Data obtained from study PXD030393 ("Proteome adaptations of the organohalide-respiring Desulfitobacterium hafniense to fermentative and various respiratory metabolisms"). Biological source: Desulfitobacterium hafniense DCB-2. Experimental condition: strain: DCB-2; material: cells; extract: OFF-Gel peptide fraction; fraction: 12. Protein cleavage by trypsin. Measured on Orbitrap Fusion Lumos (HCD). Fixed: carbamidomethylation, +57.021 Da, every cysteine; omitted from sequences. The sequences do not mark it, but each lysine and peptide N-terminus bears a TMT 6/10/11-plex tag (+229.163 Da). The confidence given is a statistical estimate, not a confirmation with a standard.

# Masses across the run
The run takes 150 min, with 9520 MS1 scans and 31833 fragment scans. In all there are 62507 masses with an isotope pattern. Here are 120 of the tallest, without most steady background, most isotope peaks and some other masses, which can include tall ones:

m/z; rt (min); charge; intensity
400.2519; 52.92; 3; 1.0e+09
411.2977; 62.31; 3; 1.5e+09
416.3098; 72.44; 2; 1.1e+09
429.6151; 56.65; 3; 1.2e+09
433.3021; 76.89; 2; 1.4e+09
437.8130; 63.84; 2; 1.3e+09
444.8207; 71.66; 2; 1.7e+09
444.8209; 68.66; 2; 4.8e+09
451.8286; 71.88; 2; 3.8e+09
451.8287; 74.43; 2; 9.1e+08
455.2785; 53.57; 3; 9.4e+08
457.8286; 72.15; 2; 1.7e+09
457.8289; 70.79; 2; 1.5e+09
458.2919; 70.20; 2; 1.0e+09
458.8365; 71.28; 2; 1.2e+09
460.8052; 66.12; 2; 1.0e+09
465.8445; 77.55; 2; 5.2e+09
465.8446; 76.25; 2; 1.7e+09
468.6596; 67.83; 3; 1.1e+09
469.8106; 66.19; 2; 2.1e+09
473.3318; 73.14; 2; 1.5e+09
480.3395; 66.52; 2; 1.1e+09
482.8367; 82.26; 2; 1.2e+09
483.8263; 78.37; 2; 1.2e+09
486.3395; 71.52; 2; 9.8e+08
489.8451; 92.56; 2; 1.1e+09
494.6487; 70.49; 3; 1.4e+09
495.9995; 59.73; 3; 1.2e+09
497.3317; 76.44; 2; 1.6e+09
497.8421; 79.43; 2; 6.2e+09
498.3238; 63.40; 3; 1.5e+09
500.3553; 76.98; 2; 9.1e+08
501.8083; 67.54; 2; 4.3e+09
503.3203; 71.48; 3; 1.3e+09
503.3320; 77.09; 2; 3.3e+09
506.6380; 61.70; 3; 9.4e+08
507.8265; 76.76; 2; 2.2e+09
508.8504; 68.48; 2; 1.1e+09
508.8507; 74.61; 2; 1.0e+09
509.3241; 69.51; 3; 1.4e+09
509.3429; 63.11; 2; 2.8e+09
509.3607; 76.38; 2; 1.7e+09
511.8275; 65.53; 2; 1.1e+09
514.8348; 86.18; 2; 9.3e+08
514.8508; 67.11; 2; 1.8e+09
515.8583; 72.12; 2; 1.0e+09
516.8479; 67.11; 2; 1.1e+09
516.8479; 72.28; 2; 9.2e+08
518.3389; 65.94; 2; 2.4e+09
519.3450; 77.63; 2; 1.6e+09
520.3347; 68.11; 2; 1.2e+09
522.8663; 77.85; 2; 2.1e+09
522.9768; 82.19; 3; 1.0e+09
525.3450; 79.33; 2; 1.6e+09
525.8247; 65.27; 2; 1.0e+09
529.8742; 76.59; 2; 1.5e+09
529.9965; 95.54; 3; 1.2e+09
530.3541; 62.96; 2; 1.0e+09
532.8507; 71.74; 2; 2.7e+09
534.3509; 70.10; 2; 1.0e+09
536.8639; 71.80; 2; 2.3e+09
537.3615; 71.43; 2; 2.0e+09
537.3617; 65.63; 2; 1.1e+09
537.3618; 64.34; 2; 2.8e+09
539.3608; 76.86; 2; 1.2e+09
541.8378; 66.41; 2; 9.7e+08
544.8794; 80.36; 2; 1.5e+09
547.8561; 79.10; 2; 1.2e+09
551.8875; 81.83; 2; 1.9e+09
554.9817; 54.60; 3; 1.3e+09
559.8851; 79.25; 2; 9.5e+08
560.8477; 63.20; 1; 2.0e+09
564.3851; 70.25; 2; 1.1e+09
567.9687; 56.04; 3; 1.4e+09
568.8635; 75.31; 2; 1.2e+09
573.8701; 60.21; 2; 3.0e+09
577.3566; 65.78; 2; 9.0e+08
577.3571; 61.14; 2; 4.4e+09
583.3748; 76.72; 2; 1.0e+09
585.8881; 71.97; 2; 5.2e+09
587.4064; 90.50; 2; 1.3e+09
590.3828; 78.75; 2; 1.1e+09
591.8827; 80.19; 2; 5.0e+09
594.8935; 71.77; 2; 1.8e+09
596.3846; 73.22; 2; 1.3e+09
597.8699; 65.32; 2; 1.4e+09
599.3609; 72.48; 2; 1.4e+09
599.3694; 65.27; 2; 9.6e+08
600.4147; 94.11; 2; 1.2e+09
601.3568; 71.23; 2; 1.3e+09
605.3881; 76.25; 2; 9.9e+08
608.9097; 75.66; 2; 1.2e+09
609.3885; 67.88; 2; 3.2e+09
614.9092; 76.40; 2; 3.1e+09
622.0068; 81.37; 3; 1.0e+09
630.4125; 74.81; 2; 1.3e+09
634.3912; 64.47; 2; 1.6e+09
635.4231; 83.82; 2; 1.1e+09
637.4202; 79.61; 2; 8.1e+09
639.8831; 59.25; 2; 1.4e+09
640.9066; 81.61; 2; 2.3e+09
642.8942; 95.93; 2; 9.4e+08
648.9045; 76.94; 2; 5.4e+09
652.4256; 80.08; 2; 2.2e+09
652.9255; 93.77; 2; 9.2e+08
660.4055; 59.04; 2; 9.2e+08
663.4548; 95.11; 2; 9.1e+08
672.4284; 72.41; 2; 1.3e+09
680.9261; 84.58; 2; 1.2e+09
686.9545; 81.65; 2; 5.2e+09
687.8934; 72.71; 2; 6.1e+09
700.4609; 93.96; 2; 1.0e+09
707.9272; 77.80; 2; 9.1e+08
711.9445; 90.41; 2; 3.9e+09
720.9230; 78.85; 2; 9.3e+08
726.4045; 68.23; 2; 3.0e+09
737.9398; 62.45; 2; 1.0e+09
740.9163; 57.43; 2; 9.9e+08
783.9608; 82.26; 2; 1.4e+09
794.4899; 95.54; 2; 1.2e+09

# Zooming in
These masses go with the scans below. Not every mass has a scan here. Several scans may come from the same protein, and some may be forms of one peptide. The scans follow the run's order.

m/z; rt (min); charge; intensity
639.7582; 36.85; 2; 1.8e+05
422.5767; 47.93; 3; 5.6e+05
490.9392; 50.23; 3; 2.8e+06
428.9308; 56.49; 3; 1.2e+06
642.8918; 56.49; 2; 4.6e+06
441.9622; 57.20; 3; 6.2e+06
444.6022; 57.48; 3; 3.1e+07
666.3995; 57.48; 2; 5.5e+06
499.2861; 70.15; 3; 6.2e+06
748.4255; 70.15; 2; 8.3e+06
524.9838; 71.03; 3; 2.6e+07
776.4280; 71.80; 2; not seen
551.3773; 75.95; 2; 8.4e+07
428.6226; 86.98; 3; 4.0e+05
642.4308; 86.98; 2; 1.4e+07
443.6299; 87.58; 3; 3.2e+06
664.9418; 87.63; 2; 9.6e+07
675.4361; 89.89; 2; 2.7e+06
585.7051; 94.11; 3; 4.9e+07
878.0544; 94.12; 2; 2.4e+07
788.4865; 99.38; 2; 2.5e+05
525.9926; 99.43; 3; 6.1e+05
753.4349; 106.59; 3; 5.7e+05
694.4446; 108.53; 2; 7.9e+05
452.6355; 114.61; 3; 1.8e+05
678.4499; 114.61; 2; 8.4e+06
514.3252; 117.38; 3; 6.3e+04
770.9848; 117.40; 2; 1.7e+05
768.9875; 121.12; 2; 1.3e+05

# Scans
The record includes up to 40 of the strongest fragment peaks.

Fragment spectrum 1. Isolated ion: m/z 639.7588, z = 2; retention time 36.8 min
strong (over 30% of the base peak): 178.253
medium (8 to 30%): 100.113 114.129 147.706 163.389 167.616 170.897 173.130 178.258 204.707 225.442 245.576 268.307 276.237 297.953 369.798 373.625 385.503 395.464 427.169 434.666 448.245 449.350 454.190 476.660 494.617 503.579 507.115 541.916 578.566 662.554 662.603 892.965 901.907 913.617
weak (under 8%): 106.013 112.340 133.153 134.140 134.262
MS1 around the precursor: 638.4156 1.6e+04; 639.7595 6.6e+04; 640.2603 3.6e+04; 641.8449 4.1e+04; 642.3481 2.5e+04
Peak labels: no assignments
Proposed peptide: unknown

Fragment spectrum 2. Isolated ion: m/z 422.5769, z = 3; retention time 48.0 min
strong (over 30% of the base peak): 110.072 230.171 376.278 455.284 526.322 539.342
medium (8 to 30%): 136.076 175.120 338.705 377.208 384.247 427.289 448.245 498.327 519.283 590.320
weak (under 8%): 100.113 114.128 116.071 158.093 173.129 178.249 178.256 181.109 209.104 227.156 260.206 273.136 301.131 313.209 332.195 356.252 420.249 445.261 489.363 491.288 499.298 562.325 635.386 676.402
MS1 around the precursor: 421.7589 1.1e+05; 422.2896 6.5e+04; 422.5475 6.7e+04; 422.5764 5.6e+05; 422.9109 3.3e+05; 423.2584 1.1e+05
Peak labels: no assignments
Proposed peptide: no reliable match

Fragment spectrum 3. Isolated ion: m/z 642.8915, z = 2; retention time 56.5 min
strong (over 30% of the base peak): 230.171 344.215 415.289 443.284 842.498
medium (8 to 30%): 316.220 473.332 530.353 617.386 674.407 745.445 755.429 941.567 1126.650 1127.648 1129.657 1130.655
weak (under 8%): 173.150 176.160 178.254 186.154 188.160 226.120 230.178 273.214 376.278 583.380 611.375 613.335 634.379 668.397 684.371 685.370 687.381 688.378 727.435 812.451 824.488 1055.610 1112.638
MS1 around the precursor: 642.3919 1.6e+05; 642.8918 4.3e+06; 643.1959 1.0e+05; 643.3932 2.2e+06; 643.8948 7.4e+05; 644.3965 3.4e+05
Peak labels:
y1 +K 376.278
y2 +P 473.332
y3 +G 530.353
y4 +S 617.386
y5 +G 674.407
y6 +A 745.445
y7 +P 842.498
y8 +V 941.567
b1 +N 344.215
b2 +V 443.284
b4 +PA 611.375
b5 +G 668.397
b6 +S 755.429
b7 +G 812.451
y6-H2O 727.435
y7-H2O 824.488
a1 316.220
a2 415.289
a4 583.380
p-NH3^2+ 634.379
internal PAG 226.120
tag ion 230.171
Proposed peptide: NVPAGSGPK
P(correct): 99%
Source protein: Flavodoxin-like fold domain-containing protein (Dhaf_2133, B8FS31)

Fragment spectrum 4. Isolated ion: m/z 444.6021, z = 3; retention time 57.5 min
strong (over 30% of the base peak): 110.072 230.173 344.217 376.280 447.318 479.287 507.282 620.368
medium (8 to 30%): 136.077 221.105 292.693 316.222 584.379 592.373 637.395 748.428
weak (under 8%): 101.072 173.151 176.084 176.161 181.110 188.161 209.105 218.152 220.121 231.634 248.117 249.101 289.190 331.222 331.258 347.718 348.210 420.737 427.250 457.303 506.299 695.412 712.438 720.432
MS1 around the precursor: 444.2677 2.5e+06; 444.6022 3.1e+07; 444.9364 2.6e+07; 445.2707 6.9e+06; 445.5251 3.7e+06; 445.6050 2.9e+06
Peak labels:
y1 +K 376.280
y2 +A 447.318
y3 +H 584.379
y3^2+ 292.693
y4 +Q 712.438
b1 +N 344.217
b2 +Y 507.282
b3 +L 620.368
b4 +Q 748.428
y4-NH3 695.412
y4-NH3^2+ 348.210
a1 316.222
a2 479.287
a3 592.373
a4 720.432
internal HA-CO 181.110
internal HA 209.105
immonium Q 101.072
immonium H 110.072
immonium Y 136.077
tag ion 230.173
Proposed peptide: NYLQHAK
P(correct): 99%
Source protein: Fumarylacetoacetate (FAA) hydrolase (Dhaf_1979, B8FRA4)

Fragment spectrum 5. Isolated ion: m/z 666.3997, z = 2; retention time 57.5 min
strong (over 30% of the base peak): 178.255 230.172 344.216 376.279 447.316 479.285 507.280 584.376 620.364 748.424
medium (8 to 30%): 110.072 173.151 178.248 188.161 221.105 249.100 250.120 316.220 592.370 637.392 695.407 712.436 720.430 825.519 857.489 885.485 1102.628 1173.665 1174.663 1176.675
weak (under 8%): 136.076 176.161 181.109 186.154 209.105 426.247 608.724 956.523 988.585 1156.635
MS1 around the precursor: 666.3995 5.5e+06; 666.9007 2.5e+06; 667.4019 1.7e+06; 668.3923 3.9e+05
The same neutral mass as scan 4, in a different charge state and at about the same time. Recurring here: that scan's b1, b2, b3, b4, y1, y2, y3 and y4.
Peak labels:
y1 +K 376.279
y2 +A 447.316
y3 +H 584.376
y4 +Q 712.436
y5 +L 825.519
y6 +Y 988.585
b1 +N 344.216
b2 +Y 507.280
b3 +L 620.364
b4 +Q 748.424
b5 +H 885.485
b6 +A 956.523
y4-NH3 695.407
a1 316.220
a2 479.285
a3 592.370
a4 720.430
a5 857.489
internal HA-CO 181.109
internal HA 209.105
immonium H 110.072
immonium Y 136.076
tag ion 230.172
Proposed peptide: NYLQHAK
P(correct): 99%
Source protein: Fumarylacetoacetate (FAA) hydrolase (Dhaf_1979, B8FRA4)

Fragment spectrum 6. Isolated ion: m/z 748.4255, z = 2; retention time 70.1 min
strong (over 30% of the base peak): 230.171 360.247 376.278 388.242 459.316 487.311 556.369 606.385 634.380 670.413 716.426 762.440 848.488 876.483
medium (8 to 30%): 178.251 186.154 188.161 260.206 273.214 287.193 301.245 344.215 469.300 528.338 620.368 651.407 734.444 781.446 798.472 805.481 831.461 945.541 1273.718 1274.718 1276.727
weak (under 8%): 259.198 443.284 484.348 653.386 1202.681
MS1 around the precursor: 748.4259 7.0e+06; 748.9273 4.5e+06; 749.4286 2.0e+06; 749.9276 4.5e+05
Peak labels:
y1 +K 376.278
y3 +PM(ox) 620.368
b1 +G 287.193
b2 +T 388.242
b3 +V 487.311
b4 +F 634.380
b5 +Q 762.440
b6 +N 876.483
y3-CH4SO 556.369
y4-CH4SO 670.413
y5-CH4SO 798.472
y6-CH4SO 945.541
b3-H2O 469.300
a1 259.198
a2 360.247
a3 459.316
a4 606.385
a5 734.444
a6 848.488
p-CH4SO^2+ 716.426
tag ion 230.171
Proposed peptide: GTVFQNPM(ox)K
P(correct): 99%
Source protein: Prokaryotic membrane lipoprotein lipid attachment site profile (Dhaf_3681, B8FR11)

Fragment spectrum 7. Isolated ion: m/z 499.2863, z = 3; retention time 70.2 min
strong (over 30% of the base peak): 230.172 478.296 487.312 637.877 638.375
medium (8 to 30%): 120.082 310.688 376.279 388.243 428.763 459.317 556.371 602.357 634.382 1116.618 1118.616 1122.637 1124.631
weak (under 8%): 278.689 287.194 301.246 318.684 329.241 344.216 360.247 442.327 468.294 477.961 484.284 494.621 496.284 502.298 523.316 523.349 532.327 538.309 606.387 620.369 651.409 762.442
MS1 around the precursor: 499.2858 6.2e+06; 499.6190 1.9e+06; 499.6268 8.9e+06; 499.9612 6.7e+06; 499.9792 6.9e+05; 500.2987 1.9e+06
Same neutral mass as scan 6, at another charge and at about the same time. Recurring here: scan 6's b1, b2, b3, b4, b5, y1 and y3.
Peak labels:
y1 +K 376.279
y2 +M(ox) 523.316
y3 +P 620.369
y3^2+ 310.688
b1 +G 287.194
b2 +T 388.243
b3 +V 487.312
b4 +F 634.382
b5 +Q 762.442
y3-CH4SO 556.371
y3-H2O 602.357
y3-CH4SO^2+ 278.689
a2 360.247
a3 459.317
a4 606.387
immonium F 120.082
tag ion 230.172
Proposed peptide: GTVFQNPM(ox)K
P(correct): 99%
Source protein: Prokaryotic membrane lipoprotein lipid attachment site profile (Dhaf_3681, B8FR11)

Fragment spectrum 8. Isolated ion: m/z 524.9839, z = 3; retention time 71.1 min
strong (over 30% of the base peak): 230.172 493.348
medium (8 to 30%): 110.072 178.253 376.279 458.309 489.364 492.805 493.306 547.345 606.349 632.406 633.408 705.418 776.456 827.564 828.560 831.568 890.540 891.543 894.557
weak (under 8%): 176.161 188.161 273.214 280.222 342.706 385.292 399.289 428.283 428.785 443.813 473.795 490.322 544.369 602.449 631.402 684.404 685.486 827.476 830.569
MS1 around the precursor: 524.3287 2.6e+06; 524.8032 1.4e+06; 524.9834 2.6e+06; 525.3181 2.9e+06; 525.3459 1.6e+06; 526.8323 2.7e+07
Peak labels:
y1 +K 376.279
y2 +N 490.322
y3 +G 547.345
y4 +H 684.404
y4^2+ 342.706
b4 606.349
b5 +V 705.418
b6 +A 776.456
immonium H 110.072
tag ion 230.172
Proposed peptide: GFTAVAIHGNK
P(correct): 99%
Source protein: DEAD/DEAH box helicase domain protein (Dhaf_1595, B8FPB9)

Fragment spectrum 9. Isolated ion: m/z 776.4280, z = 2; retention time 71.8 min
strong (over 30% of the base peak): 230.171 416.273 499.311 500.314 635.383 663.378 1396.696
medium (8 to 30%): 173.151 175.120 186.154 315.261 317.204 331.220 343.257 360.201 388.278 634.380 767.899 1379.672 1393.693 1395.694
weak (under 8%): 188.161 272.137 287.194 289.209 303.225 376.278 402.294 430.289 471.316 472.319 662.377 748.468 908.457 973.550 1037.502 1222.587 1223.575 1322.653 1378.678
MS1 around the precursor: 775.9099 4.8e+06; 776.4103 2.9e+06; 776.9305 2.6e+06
Peak labels:
y1 +K 376.278
b1 +I 343.257
a1 315.261
p-NH3^2+ 767.899
tag ion 230.171
Proposed peptide: ILGTGCANCK
P(correct): 60%
Source protein: Redox-active disulfide protein 2 (Dhaf_1221, B8G163), if the peptide is right

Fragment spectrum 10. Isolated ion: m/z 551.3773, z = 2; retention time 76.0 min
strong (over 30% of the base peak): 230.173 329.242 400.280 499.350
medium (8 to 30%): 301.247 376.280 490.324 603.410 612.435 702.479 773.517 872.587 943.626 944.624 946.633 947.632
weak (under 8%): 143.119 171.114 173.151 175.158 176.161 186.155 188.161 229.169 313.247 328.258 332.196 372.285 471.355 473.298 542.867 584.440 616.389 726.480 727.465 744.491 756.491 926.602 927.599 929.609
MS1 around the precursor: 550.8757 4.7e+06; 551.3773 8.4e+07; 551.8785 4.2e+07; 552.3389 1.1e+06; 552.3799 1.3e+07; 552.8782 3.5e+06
Peak labels: no assignments
Proposed peptide: no peptide assigned

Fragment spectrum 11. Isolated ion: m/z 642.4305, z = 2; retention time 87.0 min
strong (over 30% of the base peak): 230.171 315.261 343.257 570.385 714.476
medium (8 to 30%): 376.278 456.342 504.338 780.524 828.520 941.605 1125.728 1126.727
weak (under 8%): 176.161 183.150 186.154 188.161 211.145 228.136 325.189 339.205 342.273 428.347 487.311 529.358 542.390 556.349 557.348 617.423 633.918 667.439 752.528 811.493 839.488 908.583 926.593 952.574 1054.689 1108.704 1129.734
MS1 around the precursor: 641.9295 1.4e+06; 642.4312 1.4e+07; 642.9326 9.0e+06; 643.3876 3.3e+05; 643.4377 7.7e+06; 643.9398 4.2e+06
Peak labels:
y1 +K 376.278
y2 +Q 504.338
y3 +I 617.423
y4 +P 714.476
y5 +N 828.520
y6 +I 941.605
b1 +I 343.257
b2 +I 456.342
b3 +N 570.385
b4 +P 667.439
b5 +I 780.524
b6 +Q 908.583
y2-NH3 487.311
y5-NH3 811.493
a1 315.261
a2 428.347
a3 542.390
a5 752.528
p-NH3^2+ 633.918
internal PI-CO 183.150
internal PI 211.145
internal IN 228.136
internal INP 325.189
internal PIQ 339.205
tag ion 230.171
Proposed peptide: IINPIQK
P(correct): 99%
Source protein: DEAD/DEAH box helicase domain protein (Dhaf_1595, B8FPB9)

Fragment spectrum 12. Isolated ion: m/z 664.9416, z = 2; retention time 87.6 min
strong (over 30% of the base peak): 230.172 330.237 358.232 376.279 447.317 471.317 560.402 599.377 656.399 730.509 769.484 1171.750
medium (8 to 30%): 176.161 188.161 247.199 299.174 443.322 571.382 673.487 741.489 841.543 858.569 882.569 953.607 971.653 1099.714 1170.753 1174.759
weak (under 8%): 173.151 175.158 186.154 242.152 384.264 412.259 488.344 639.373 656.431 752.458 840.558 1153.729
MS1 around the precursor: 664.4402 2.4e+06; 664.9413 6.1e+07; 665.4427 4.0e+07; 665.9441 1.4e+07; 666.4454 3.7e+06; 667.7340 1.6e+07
Peak labels:
y1 +K 376.279
y2 +A 447.317
y3 +L 560.402
y4 +I 673.487
y5 +G 730.509
y6 +Q 858.569
y7 +L 971.653
b1 +Q 358.232
b2 +L 471.317
b3 +Q 599.377
b4 +G 656.399
b5 +I 769.484
b6 +L 882.569
b7 +A 953.607
y6-NH3 841.543
b4-NH3 639.373
b5-NH3 752.458
a1 330.237
a2 443.322
a3 571.382
a5 741.489
p-NH3^2+ 656.431
internal LQ 242.152
internal LQG 299.174
internal LQGI 412.259
tag ion 230.172
Proposed peptide: QLQGILAK
P(correct): 99%
Source protein: Protein GrpE (grpE, B8FUN5)

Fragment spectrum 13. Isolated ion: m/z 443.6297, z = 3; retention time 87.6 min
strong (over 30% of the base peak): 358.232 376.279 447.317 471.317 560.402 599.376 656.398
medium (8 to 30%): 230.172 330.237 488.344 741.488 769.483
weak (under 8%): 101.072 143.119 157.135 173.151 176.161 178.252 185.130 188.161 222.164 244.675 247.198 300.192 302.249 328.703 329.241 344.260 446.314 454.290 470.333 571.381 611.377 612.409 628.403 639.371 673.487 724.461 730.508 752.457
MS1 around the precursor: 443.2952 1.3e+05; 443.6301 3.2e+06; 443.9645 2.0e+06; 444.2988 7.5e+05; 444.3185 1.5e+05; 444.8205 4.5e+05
Same neutral mass as scan 12, at another charge and at about the same time. Shared peaks include that scan's b3, b4, b5, y1, y2, y3, y4 and y5.
Peak labels:
y1 +K 376.279
y2 +A 447.317
y3 +L 560.402
y4 +I 673.487
y5 +G 730.508
b1 +Q 358.232
b2 +L 471.317
b3 +Q 599.376
b4 +G 656.398
b5 +I 769.483
b2-NH3 454.290
b4-NH3 639.371
b5-NH3 752.457
a1 330.237
a3 571.381
a4 628.403
a5 741.488
internal LA-CO 157.135
internal LA 185.130
immonium Q 101.072
tag ion 230.172
Proposed peptide: QLQGILAK
P(correct): 99%
Source protein: Protein GrpE (grpE, B8FUN5)

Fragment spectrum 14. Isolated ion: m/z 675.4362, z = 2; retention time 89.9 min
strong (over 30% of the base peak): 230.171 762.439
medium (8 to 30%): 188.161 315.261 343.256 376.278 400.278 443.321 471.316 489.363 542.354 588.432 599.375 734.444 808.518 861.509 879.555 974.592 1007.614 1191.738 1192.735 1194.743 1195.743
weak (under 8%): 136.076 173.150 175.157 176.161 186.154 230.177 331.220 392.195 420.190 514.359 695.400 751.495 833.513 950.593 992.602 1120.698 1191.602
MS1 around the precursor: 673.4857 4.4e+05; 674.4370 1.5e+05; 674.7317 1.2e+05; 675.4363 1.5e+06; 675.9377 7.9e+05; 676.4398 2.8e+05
Peak labels:
y1 +K 376.278
y2 +L 489.363
y3 +V 588.432
y4 +Y 751.495
y5 +G 808.518
y6 +A 879.555
y7 +A 950.593
y8 +G 1007.614
b1 +I 343.256
b2 +G 400.278
b3 +A 471.316
b4 +A 542.354
b5 +G 599.375
b6 +Y 762.439
b7 +V 861.509
b8 +L 974.592
a1 315.261
a3 443.321
a4 514.359
a6 734.444
a7 833.513
immonium Y 136.076
tag ion 230.171
Proposed peptide: IGAAGYVLK
P(correct): 99%
Source protein: Stage 0 sporulation protein A homolog (Dhaf_1205, B8G148)

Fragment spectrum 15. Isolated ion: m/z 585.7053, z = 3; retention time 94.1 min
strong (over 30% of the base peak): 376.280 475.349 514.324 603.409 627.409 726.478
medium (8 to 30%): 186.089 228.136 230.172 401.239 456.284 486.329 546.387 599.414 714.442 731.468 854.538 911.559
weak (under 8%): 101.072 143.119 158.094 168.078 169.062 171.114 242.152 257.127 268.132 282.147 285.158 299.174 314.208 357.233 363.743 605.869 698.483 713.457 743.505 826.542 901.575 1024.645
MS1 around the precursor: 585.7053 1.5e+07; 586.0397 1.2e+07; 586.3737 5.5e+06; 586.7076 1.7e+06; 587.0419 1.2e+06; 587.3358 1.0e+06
Peak labels:
y1 +K 376.280
y2 +V 475.349
y3 +A 546.387
y4 +G 603.409
y5 +Q 731.468
y7 +GL 901.575
b3 +GGG 401.239
b4 +I 514.324
b5 +I 627.409
b6 +V 726.478
b7 +Q 854.538
b8 +G 911.559
b9 +L 1024.645
y5-NH3 714.442
a4 486.329
a5 599.414
a6 698.483
a7 826.542
internal GI-CO 143.119
internal QG-CO 158.094
internal GI 171.114
internal QG 186.089
internal VQ 228.136
internal LQ 242.152
internal QGA 257.127
internal VQG 285.158
internal QGL 299.174
immonium Q 101.072
tag ion 230.172
Proposed peptide: GGGIIVQGLQGAVK
P(correct): 99%
Source protein: Anti-sigma factor antagonist (Dhaf_4431, B8FVN4)

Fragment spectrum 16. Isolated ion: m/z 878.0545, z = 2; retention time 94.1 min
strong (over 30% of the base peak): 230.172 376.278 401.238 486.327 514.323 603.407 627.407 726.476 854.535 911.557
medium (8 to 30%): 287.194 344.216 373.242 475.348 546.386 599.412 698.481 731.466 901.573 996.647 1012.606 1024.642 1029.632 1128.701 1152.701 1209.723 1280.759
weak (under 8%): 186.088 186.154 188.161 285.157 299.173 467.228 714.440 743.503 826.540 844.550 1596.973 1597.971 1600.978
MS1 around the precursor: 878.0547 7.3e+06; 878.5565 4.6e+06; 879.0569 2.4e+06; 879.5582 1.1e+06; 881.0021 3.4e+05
The same neutral mass as scan 15, at another charge and at about the same time. Recurring here: that scan's b8, b9, y1, y2, y3, y4, y5 and y7.
Peak labels:
y1 +K 376.278
y2 +V 475.348
y3 +A 546.386
y4 +G 603.407
y5 +Q 731.466
y6 +L 844.550
y7 +G 901.573
y8 +Q 1029.632
y9 +V 1128.701
b1 +G 287.194
b2 +G 344.216
b3 +G 401.238
b4 +I 514.323
b5 +I 627.407
b6 +V 726.476
b7 +Q 854.535
b8 +G 911.557
b9 +L 1024.642
b10 +Q 1152.701
b11 +G 1209.723
b12 +A 1280.759
y5-NH3 714.440
y8-NH3 1012.606
a3 373.242
a4 486.327
a5 599.412
a6 698.481
a7 826.540
a9 996.647
internal QG 186.088
internal VQG 285.157
internal QGL 299.173
tag ion 230.172
Proposed peptide: GGGIIVQGLQGAVK
P(correct): 99%
Source protein: Anti-sigma factor antagonist (Dhaf_4431, B8FVN4)

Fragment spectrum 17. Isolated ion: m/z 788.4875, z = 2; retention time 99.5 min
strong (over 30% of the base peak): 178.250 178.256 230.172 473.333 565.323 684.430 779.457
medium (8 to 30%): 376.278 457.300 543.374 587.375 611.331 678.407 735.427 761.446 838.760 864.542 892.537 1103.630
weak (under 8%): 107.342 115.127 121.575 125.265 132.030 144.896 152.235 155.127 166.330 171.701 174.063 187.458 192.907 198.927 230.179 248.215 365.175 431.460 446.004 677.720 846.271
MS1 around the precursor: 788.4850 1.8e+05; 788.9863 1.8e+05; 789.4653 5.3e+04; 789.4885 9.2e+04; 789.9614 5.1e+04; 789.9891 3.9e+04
Peak labels:
y1 +K 376.278
y2 +P 473.333
y3 +N 587.375
y4 +P 684.430
b3 +TFS 565.323
b4 +I 678.407
b5 +T 779.457
b6 +I 892.537
b8 +PN 1103.630
b5-H2O 761.446
a6 864.542
tag ion 230.172
Proposed peptide: TFSITIPNPK
P(correct): 99%
Source protein: DUF2922 domain-containing protein (Dhaf_3927, B8FSF4)

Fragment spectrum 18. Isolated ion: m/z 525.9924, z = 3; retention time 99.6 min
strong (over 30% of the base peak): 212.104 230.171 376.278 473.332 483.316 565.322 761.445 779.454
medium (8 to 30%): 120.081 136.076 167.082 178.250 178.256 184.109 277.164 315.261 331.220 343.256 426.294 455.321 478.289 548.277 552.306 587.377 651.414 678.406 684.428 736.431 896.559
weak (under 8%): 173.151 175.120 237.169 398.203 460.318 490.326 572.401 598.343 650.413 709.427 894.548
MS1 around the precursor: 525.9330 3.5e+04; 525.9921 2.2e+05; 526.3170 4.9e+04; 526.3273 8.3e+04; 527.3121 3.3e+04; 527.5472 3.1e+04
The same neutral mass as scan 17, in a different charge state and at about the same time. Recurring here: that scan's b3, b4, b5, y1, y2, y3 and y4.
Peak labels:
y1 +K 376.278
y2 +P 473.332
y2^2+ 237.169
y3 +N 587.377
y4 +P 684.428
b1 +T 331.220
b2 +F 478.289
b3 +S 565.322
b4 +I 678.406
b5 +T 779.454
y2-H2O 455.321
b5-H2O 761.445
a4 650.413
internal PN-CO 184.109
internal PN 212.104
immonium F 120.081
tag ion 230.171
Proposed peptide: TFSITIPNPK
P(correct): 99%
Source protein: DUF2922 domain-containing protein (Dhaf_3927, B8FSF4)

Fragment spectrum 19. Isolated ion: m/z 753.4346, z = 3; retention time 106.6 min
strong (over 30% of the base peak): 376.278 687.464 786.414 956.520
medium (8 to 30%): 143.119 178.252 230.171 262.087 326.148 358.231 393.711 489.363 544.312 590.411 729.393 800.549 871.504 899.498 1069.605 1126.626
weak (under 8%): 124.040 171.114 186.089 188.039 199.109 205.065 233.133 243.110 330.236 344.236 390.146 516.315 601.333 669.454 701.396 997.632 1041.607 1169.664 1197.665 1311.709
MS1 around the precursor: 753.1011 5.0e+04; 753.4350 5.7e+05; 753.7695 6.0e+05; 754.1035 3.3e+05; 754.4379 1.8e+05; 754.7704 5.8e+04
Peak labels:
y1 +K 376.278
y2 +L 489.363
y3 +T 590.411
y4 +P 687.464
y4^2+ 344.236
y5 +L 800.549
b1 +Q 358.231
b2 +W 544.312
b3 +G 601.333
b4 +Q 729.393
b5 +G 786.414
b6 +L 899.498
b7 +G 956.520
b8 +I 1069.605
b9 +G 1126.626
b10 +A 1197.665
b12 +GG 1311.709
y4-H2O 669.454
y8-CH4SO 997.632
a1 330.236
a2 516.315
a4 701.396
a6 871.504
a8 1041.607
a10 1169.664
internal GL-CO 143.119
internal GL 171.114
internal GQ 186.089
internal PT 199.109
internal GM(ox) 205.065
internal GQG 243.110
internal GGM(ox) 262.087
tag ion 230.171
Proposed peptide: QWGQGLGIGAGGM(ox)LPTLK
P(correct): 99%
Source protein: Flavodoxin-like fold domain-containing protein (Dhaf_2133, B8FS31)

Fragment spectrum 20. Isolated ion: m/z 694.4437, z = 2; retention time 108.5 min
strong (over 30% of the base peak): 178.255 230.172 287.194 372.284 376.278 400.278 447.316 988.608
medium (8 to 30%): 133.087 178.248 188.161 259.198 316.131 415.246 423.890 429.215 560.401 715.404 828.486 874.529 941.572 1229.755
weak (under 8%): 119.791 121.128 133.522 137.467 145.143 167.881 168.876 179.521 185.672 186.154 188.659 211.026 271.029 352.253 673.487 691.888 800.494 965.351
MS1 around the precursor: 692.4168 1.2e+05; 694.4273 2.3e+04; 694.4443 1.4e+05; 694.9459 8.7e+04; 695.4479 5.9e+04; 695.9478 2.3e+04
Peak labels:
y1 +K 376.278
y2 +A 447.316
y3 +L 560.401
y4 +L 673.487
y6 +PW(diox) 988.608
b1 +G 287.194
b2 +L 400.278
b4 +PW(diox) 715.404
b5 +L 828.486
b6 +L 941.572
y5-NH3 874.529
a1 259.198
a2 372.284
a5 800.494
internal PW(diox) 316.131
internal LPW(diox) 429.215
tag ion 230.172
Proposed peptide: GLPW(diox)LLAK
P(correct): 90%
Source protein: Fumarylacetoacetate (FAA) hydrolase (Dhaf_1979, B8FRA4)

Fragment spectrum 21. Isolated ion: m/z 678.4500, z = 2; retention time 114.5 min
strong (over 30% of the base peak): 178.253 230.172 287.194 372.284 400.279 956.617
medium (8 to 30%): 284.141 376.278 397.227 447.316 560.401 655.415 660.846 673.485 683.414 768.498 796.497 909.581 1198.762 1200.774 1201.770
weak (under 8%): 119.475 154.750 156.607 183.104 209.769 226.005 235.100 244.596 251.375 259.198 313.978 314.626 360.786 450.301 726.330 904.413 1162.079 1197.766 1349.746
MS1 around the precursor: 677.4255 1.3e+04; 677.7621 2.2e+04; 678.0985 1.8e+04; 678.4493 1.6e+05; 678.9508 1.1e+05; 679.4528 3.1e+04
Compared with scan 20, this peptide measures about 31.99 Da lighter. Shared peaks include scan 20's b1, b2, y1, y2, y3 and y4. Moved by the same mass: that scan's b4 to 683.414, b5 to 796.497, b6 to 909.581, y6 to 956.617.
Peak labels:
y1 +K 376.278
y2 +A 447.316
y3 +L 560.401
y4 +L 673.485
y6 +PW 956.617
b1 +G 287.194
b2 +L 400.279
b4 +PW 683.414
b5 +L 796.497
b6 +L 909.581
a1 259.198
a2 372.284
a4 655.415
a5 768.498
internal PW 284.141
internal LPW 397.227
tag ion 230.172
Proposed peptide: GLPWLLAK
P(correct): 99%
Source protein: Fumarylacetoacetate (FAA) hydrolase (Dhaf_1979, B8FRA4)

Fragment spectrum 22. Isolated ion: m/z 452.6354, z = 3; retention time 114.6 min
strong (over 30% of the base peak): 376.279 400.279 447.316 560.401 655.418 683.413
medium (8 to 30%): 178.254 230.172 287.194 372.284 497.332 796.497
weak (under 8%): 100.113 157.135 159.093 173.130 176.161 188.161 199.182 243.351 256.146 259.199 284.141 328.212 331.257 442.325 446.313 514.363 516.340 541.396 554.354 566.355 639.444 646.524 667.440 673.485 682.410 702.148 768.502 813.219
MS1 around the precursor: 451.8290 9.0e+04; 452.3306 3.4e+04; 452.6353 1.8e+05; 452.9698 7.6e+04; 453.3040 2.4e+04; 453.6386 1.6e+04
The same neutral mass as scan 21, in a different charge state and at about the same time. The peaks in common include that scan's b1, b2, b4, b5, y1, y2, y3 and y4.
Peak labels:
y1 +K 376.279
y2 +A 447.316
y3 +L 560.401
y4 +L 673.485
b1 +G 287.194
b2 +L 400.279
b3 +P 497.332
b4 +W 683.413
b5 +L 796.497
a1 259.199
a2 372.284
a4 655.418
a5 768.502
internal PW-CO 256.146
internal PW 284.141
immonium W 159.093
tag ion 230.172
Proposed peptide: GLPWLLAK
P(correct): 99%
Source protein: Fumarylacetoacetate (FAA) hydrolase (Dhaf_1979, B8FRA4)

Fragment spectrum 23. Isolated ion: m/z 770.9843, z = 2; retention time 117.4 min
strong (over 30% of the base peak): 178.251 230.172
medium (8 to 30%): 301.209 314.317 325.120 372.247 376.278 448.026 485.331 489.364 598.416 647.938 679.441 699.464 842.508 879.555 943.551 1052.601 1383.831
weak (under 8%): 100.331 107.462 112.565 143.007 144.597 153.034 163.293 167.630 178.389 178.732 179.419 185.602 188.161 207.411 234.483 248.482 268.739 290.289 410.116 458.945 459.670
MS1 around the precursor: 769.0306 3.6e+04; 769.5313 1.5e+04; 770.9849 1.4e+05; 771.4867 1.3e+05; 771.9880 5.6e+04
Peak labels:
y1 +K 376.278
y2 +L 489.364
y3 +W(kyn) 679.441
y4 +Y 842.508
y5 +T 943.551
b1 +A 301.209
b2 +A 372.247
b3 +L 485.331
b4 +L 598.416
b5 +T 699.464
b7 +YW(kyn) 1052.601
tag ion 230.172
Proposed peptide: AALLTYW(kyn)LK
P(correct): 90%
Source protein: DEAD/DEAH box helicase domain protein (Dhaf_1595, B8FPB9)

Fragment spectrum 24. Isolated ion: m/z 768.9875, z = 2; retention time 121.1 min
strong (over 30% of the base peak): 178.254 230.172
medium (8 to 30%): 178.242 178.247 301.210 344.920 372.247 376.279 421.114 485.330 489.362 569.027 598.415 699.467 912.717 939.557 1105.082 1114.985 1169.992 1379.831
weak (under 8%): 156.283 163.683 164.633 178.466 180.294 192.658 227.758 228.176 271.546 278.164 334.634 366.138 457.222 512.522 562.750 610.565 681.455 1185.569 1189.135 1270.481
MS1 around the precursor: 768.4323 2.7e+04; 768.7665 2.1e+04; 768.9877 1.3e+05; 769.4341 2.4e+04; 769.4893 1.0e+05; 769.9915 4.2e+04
Relative to scan 23, the neutral mass is about 3.99 Da lighter. The peaks in common include that scan's b1, b2, b3, b4, b5, y1 and y2. Shifted by that mass: scan 23's y5 to 939.557.
Peak labels:
y1 +K 376.279
y2 +L 489.362
y5 +TYW 939.557
b1 +A 301.210
b2 +A 372.247
b3 +L 485.330
b4 +L 598.415
b5 +T 699.467
b5-H2O 681.455
tag ion 230.172
Proposed peptide: AALLTYWLK
P(correct): 99%
Source protein: DEAD/DEAH box helicase domain protein (Dhaf_1595, B8FPB9)

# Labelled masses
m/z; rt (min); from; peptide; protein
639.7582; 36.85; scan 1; unknown; -
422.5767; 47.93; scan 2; unknown; -
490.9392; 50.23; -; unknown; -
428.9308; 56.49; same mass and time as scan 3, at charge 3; NVPAGSGPK; Flavodoxin-like fold domain-containing protein (B8FS31)
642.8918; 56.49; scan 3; NVPAGSGPK; Flavodoxin-like fold domain-containing protein (B8FS31)
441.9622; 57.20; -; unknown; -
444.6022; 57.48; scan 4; NYLQHAK; Fumarylacetoacetate (FAA) hydrolase (B8FRA4)
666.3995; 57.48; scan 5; NYLQHAK; Fumarylacetoacetate (FAA) hydrolase (B8FRA4)
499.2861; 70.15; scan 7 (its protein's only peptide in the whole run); GTVFQNPM(ox)K; Prokaryotic membrane lipoprotein lipid attachment site profile (B8FR11) (rests on one peptide)
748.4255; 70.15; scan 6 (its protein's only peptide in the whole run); GTVFQNPM(ox)K; Prokaryotic membrane lipoprotein lipid attachment site profile (B8FR11) (rests on one peptide)
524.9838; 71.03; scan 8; GFTAVAIHGNK; DEAD/DEAH box helicase domain protein (B8FPB9)
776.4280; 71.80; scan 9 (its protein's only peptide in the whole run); ILGTGCANCK (uncertain); Redox-active disulfide protein 2 (B8G163), if the peptide is right (rests on one peptide)
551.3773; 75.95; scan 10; unknown; -
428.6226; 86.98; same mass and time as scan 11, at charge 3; IINPIQK; DEAD/DEAH box helicase domain protein (B8FPB9)
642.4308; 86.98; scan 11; IINPIQK; DEAD/DEAH box helicase domain protein (B8FPB9)
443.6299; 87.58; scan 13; QLQGILAK; grpE
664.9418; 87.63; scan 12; QLQGILAK; grpE
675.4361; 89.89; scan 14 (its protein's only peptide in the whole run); IGAAGYVLK; Stage 0 sporulation protein A homolog (B8G148) (rests on one peptide)
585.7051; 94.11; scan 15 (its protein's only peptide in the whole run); GGGIIVQGLQGAVK; Anti-sigma factor antagonist (B8FVN4) (rests on one peptide)
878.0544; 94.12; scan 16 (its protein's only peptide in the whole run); GGGIIVQGLQGAVK; Anti-sigma factor antagonist (B8FVN4) (rests on one peptide)
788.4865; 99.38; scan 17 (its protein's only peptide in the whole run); TFSITIPNPK; DUF2922 domain-containing protein (B8FSF4) (rests on one peptide)
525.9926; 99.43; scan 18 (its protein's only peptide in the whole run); TFSITIPNPK; DUF2922 domain-containing protein (B8FSF4) (rests on one peptide)
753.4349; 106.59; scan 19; QWGQGLGIGAGGM(ox)LPTLK; Flavodoxin-like fold domain-containing protein (B8FS31)
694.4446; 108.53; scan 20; GLPW(diox)LLAK; Fumarylacetoacetate (FAA) hydrolase (B8FRA4)
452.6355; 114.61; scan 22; GLPWLLAK; Fumarylacetoacetate (FAA) hydrolase (B8FRA4)
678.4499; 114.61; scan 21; GLPWLLAK; Fumarylacetoacetate (FAA) hydrolase (B8FRA4)
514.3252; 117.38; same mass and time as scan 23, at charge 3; AALLTYW(kyn)LK; DEAD/DEAH box helicase domain protein (B8FPB9)
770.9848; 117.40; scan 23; AALLTYW(kyn)LK; DEAD/DEAH box helicase domain protein (B8FPB9)
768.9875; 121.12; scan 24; AALLTYWLK; DEAD/DEAH box helicase domain protein (B8FPB9)

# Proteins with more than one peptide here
- Scans 3 and 19: 2 peptides of Flavodoxin-like fold domain-containing protein (Dhaf_2133, B8FS31). These scans cover residues 127-153 of its 213 residues.
- Scans 4, 5, 20, 21 and 22: 2 peptides of Fumarylacetoacetate (FAA) hydrolase (Dhaf_1979, B8FRA4). These scans cover residues 11-17 and 100-107 of its 205 residues.
- Scans 8, 11, 23 and 24: 3 peptides of DEAD/DEAH box helicase domain protein (Dhaf_1595, B8FPB9). These scans cover residues 11-17, 236-244 and 272-282 of its 428 residues.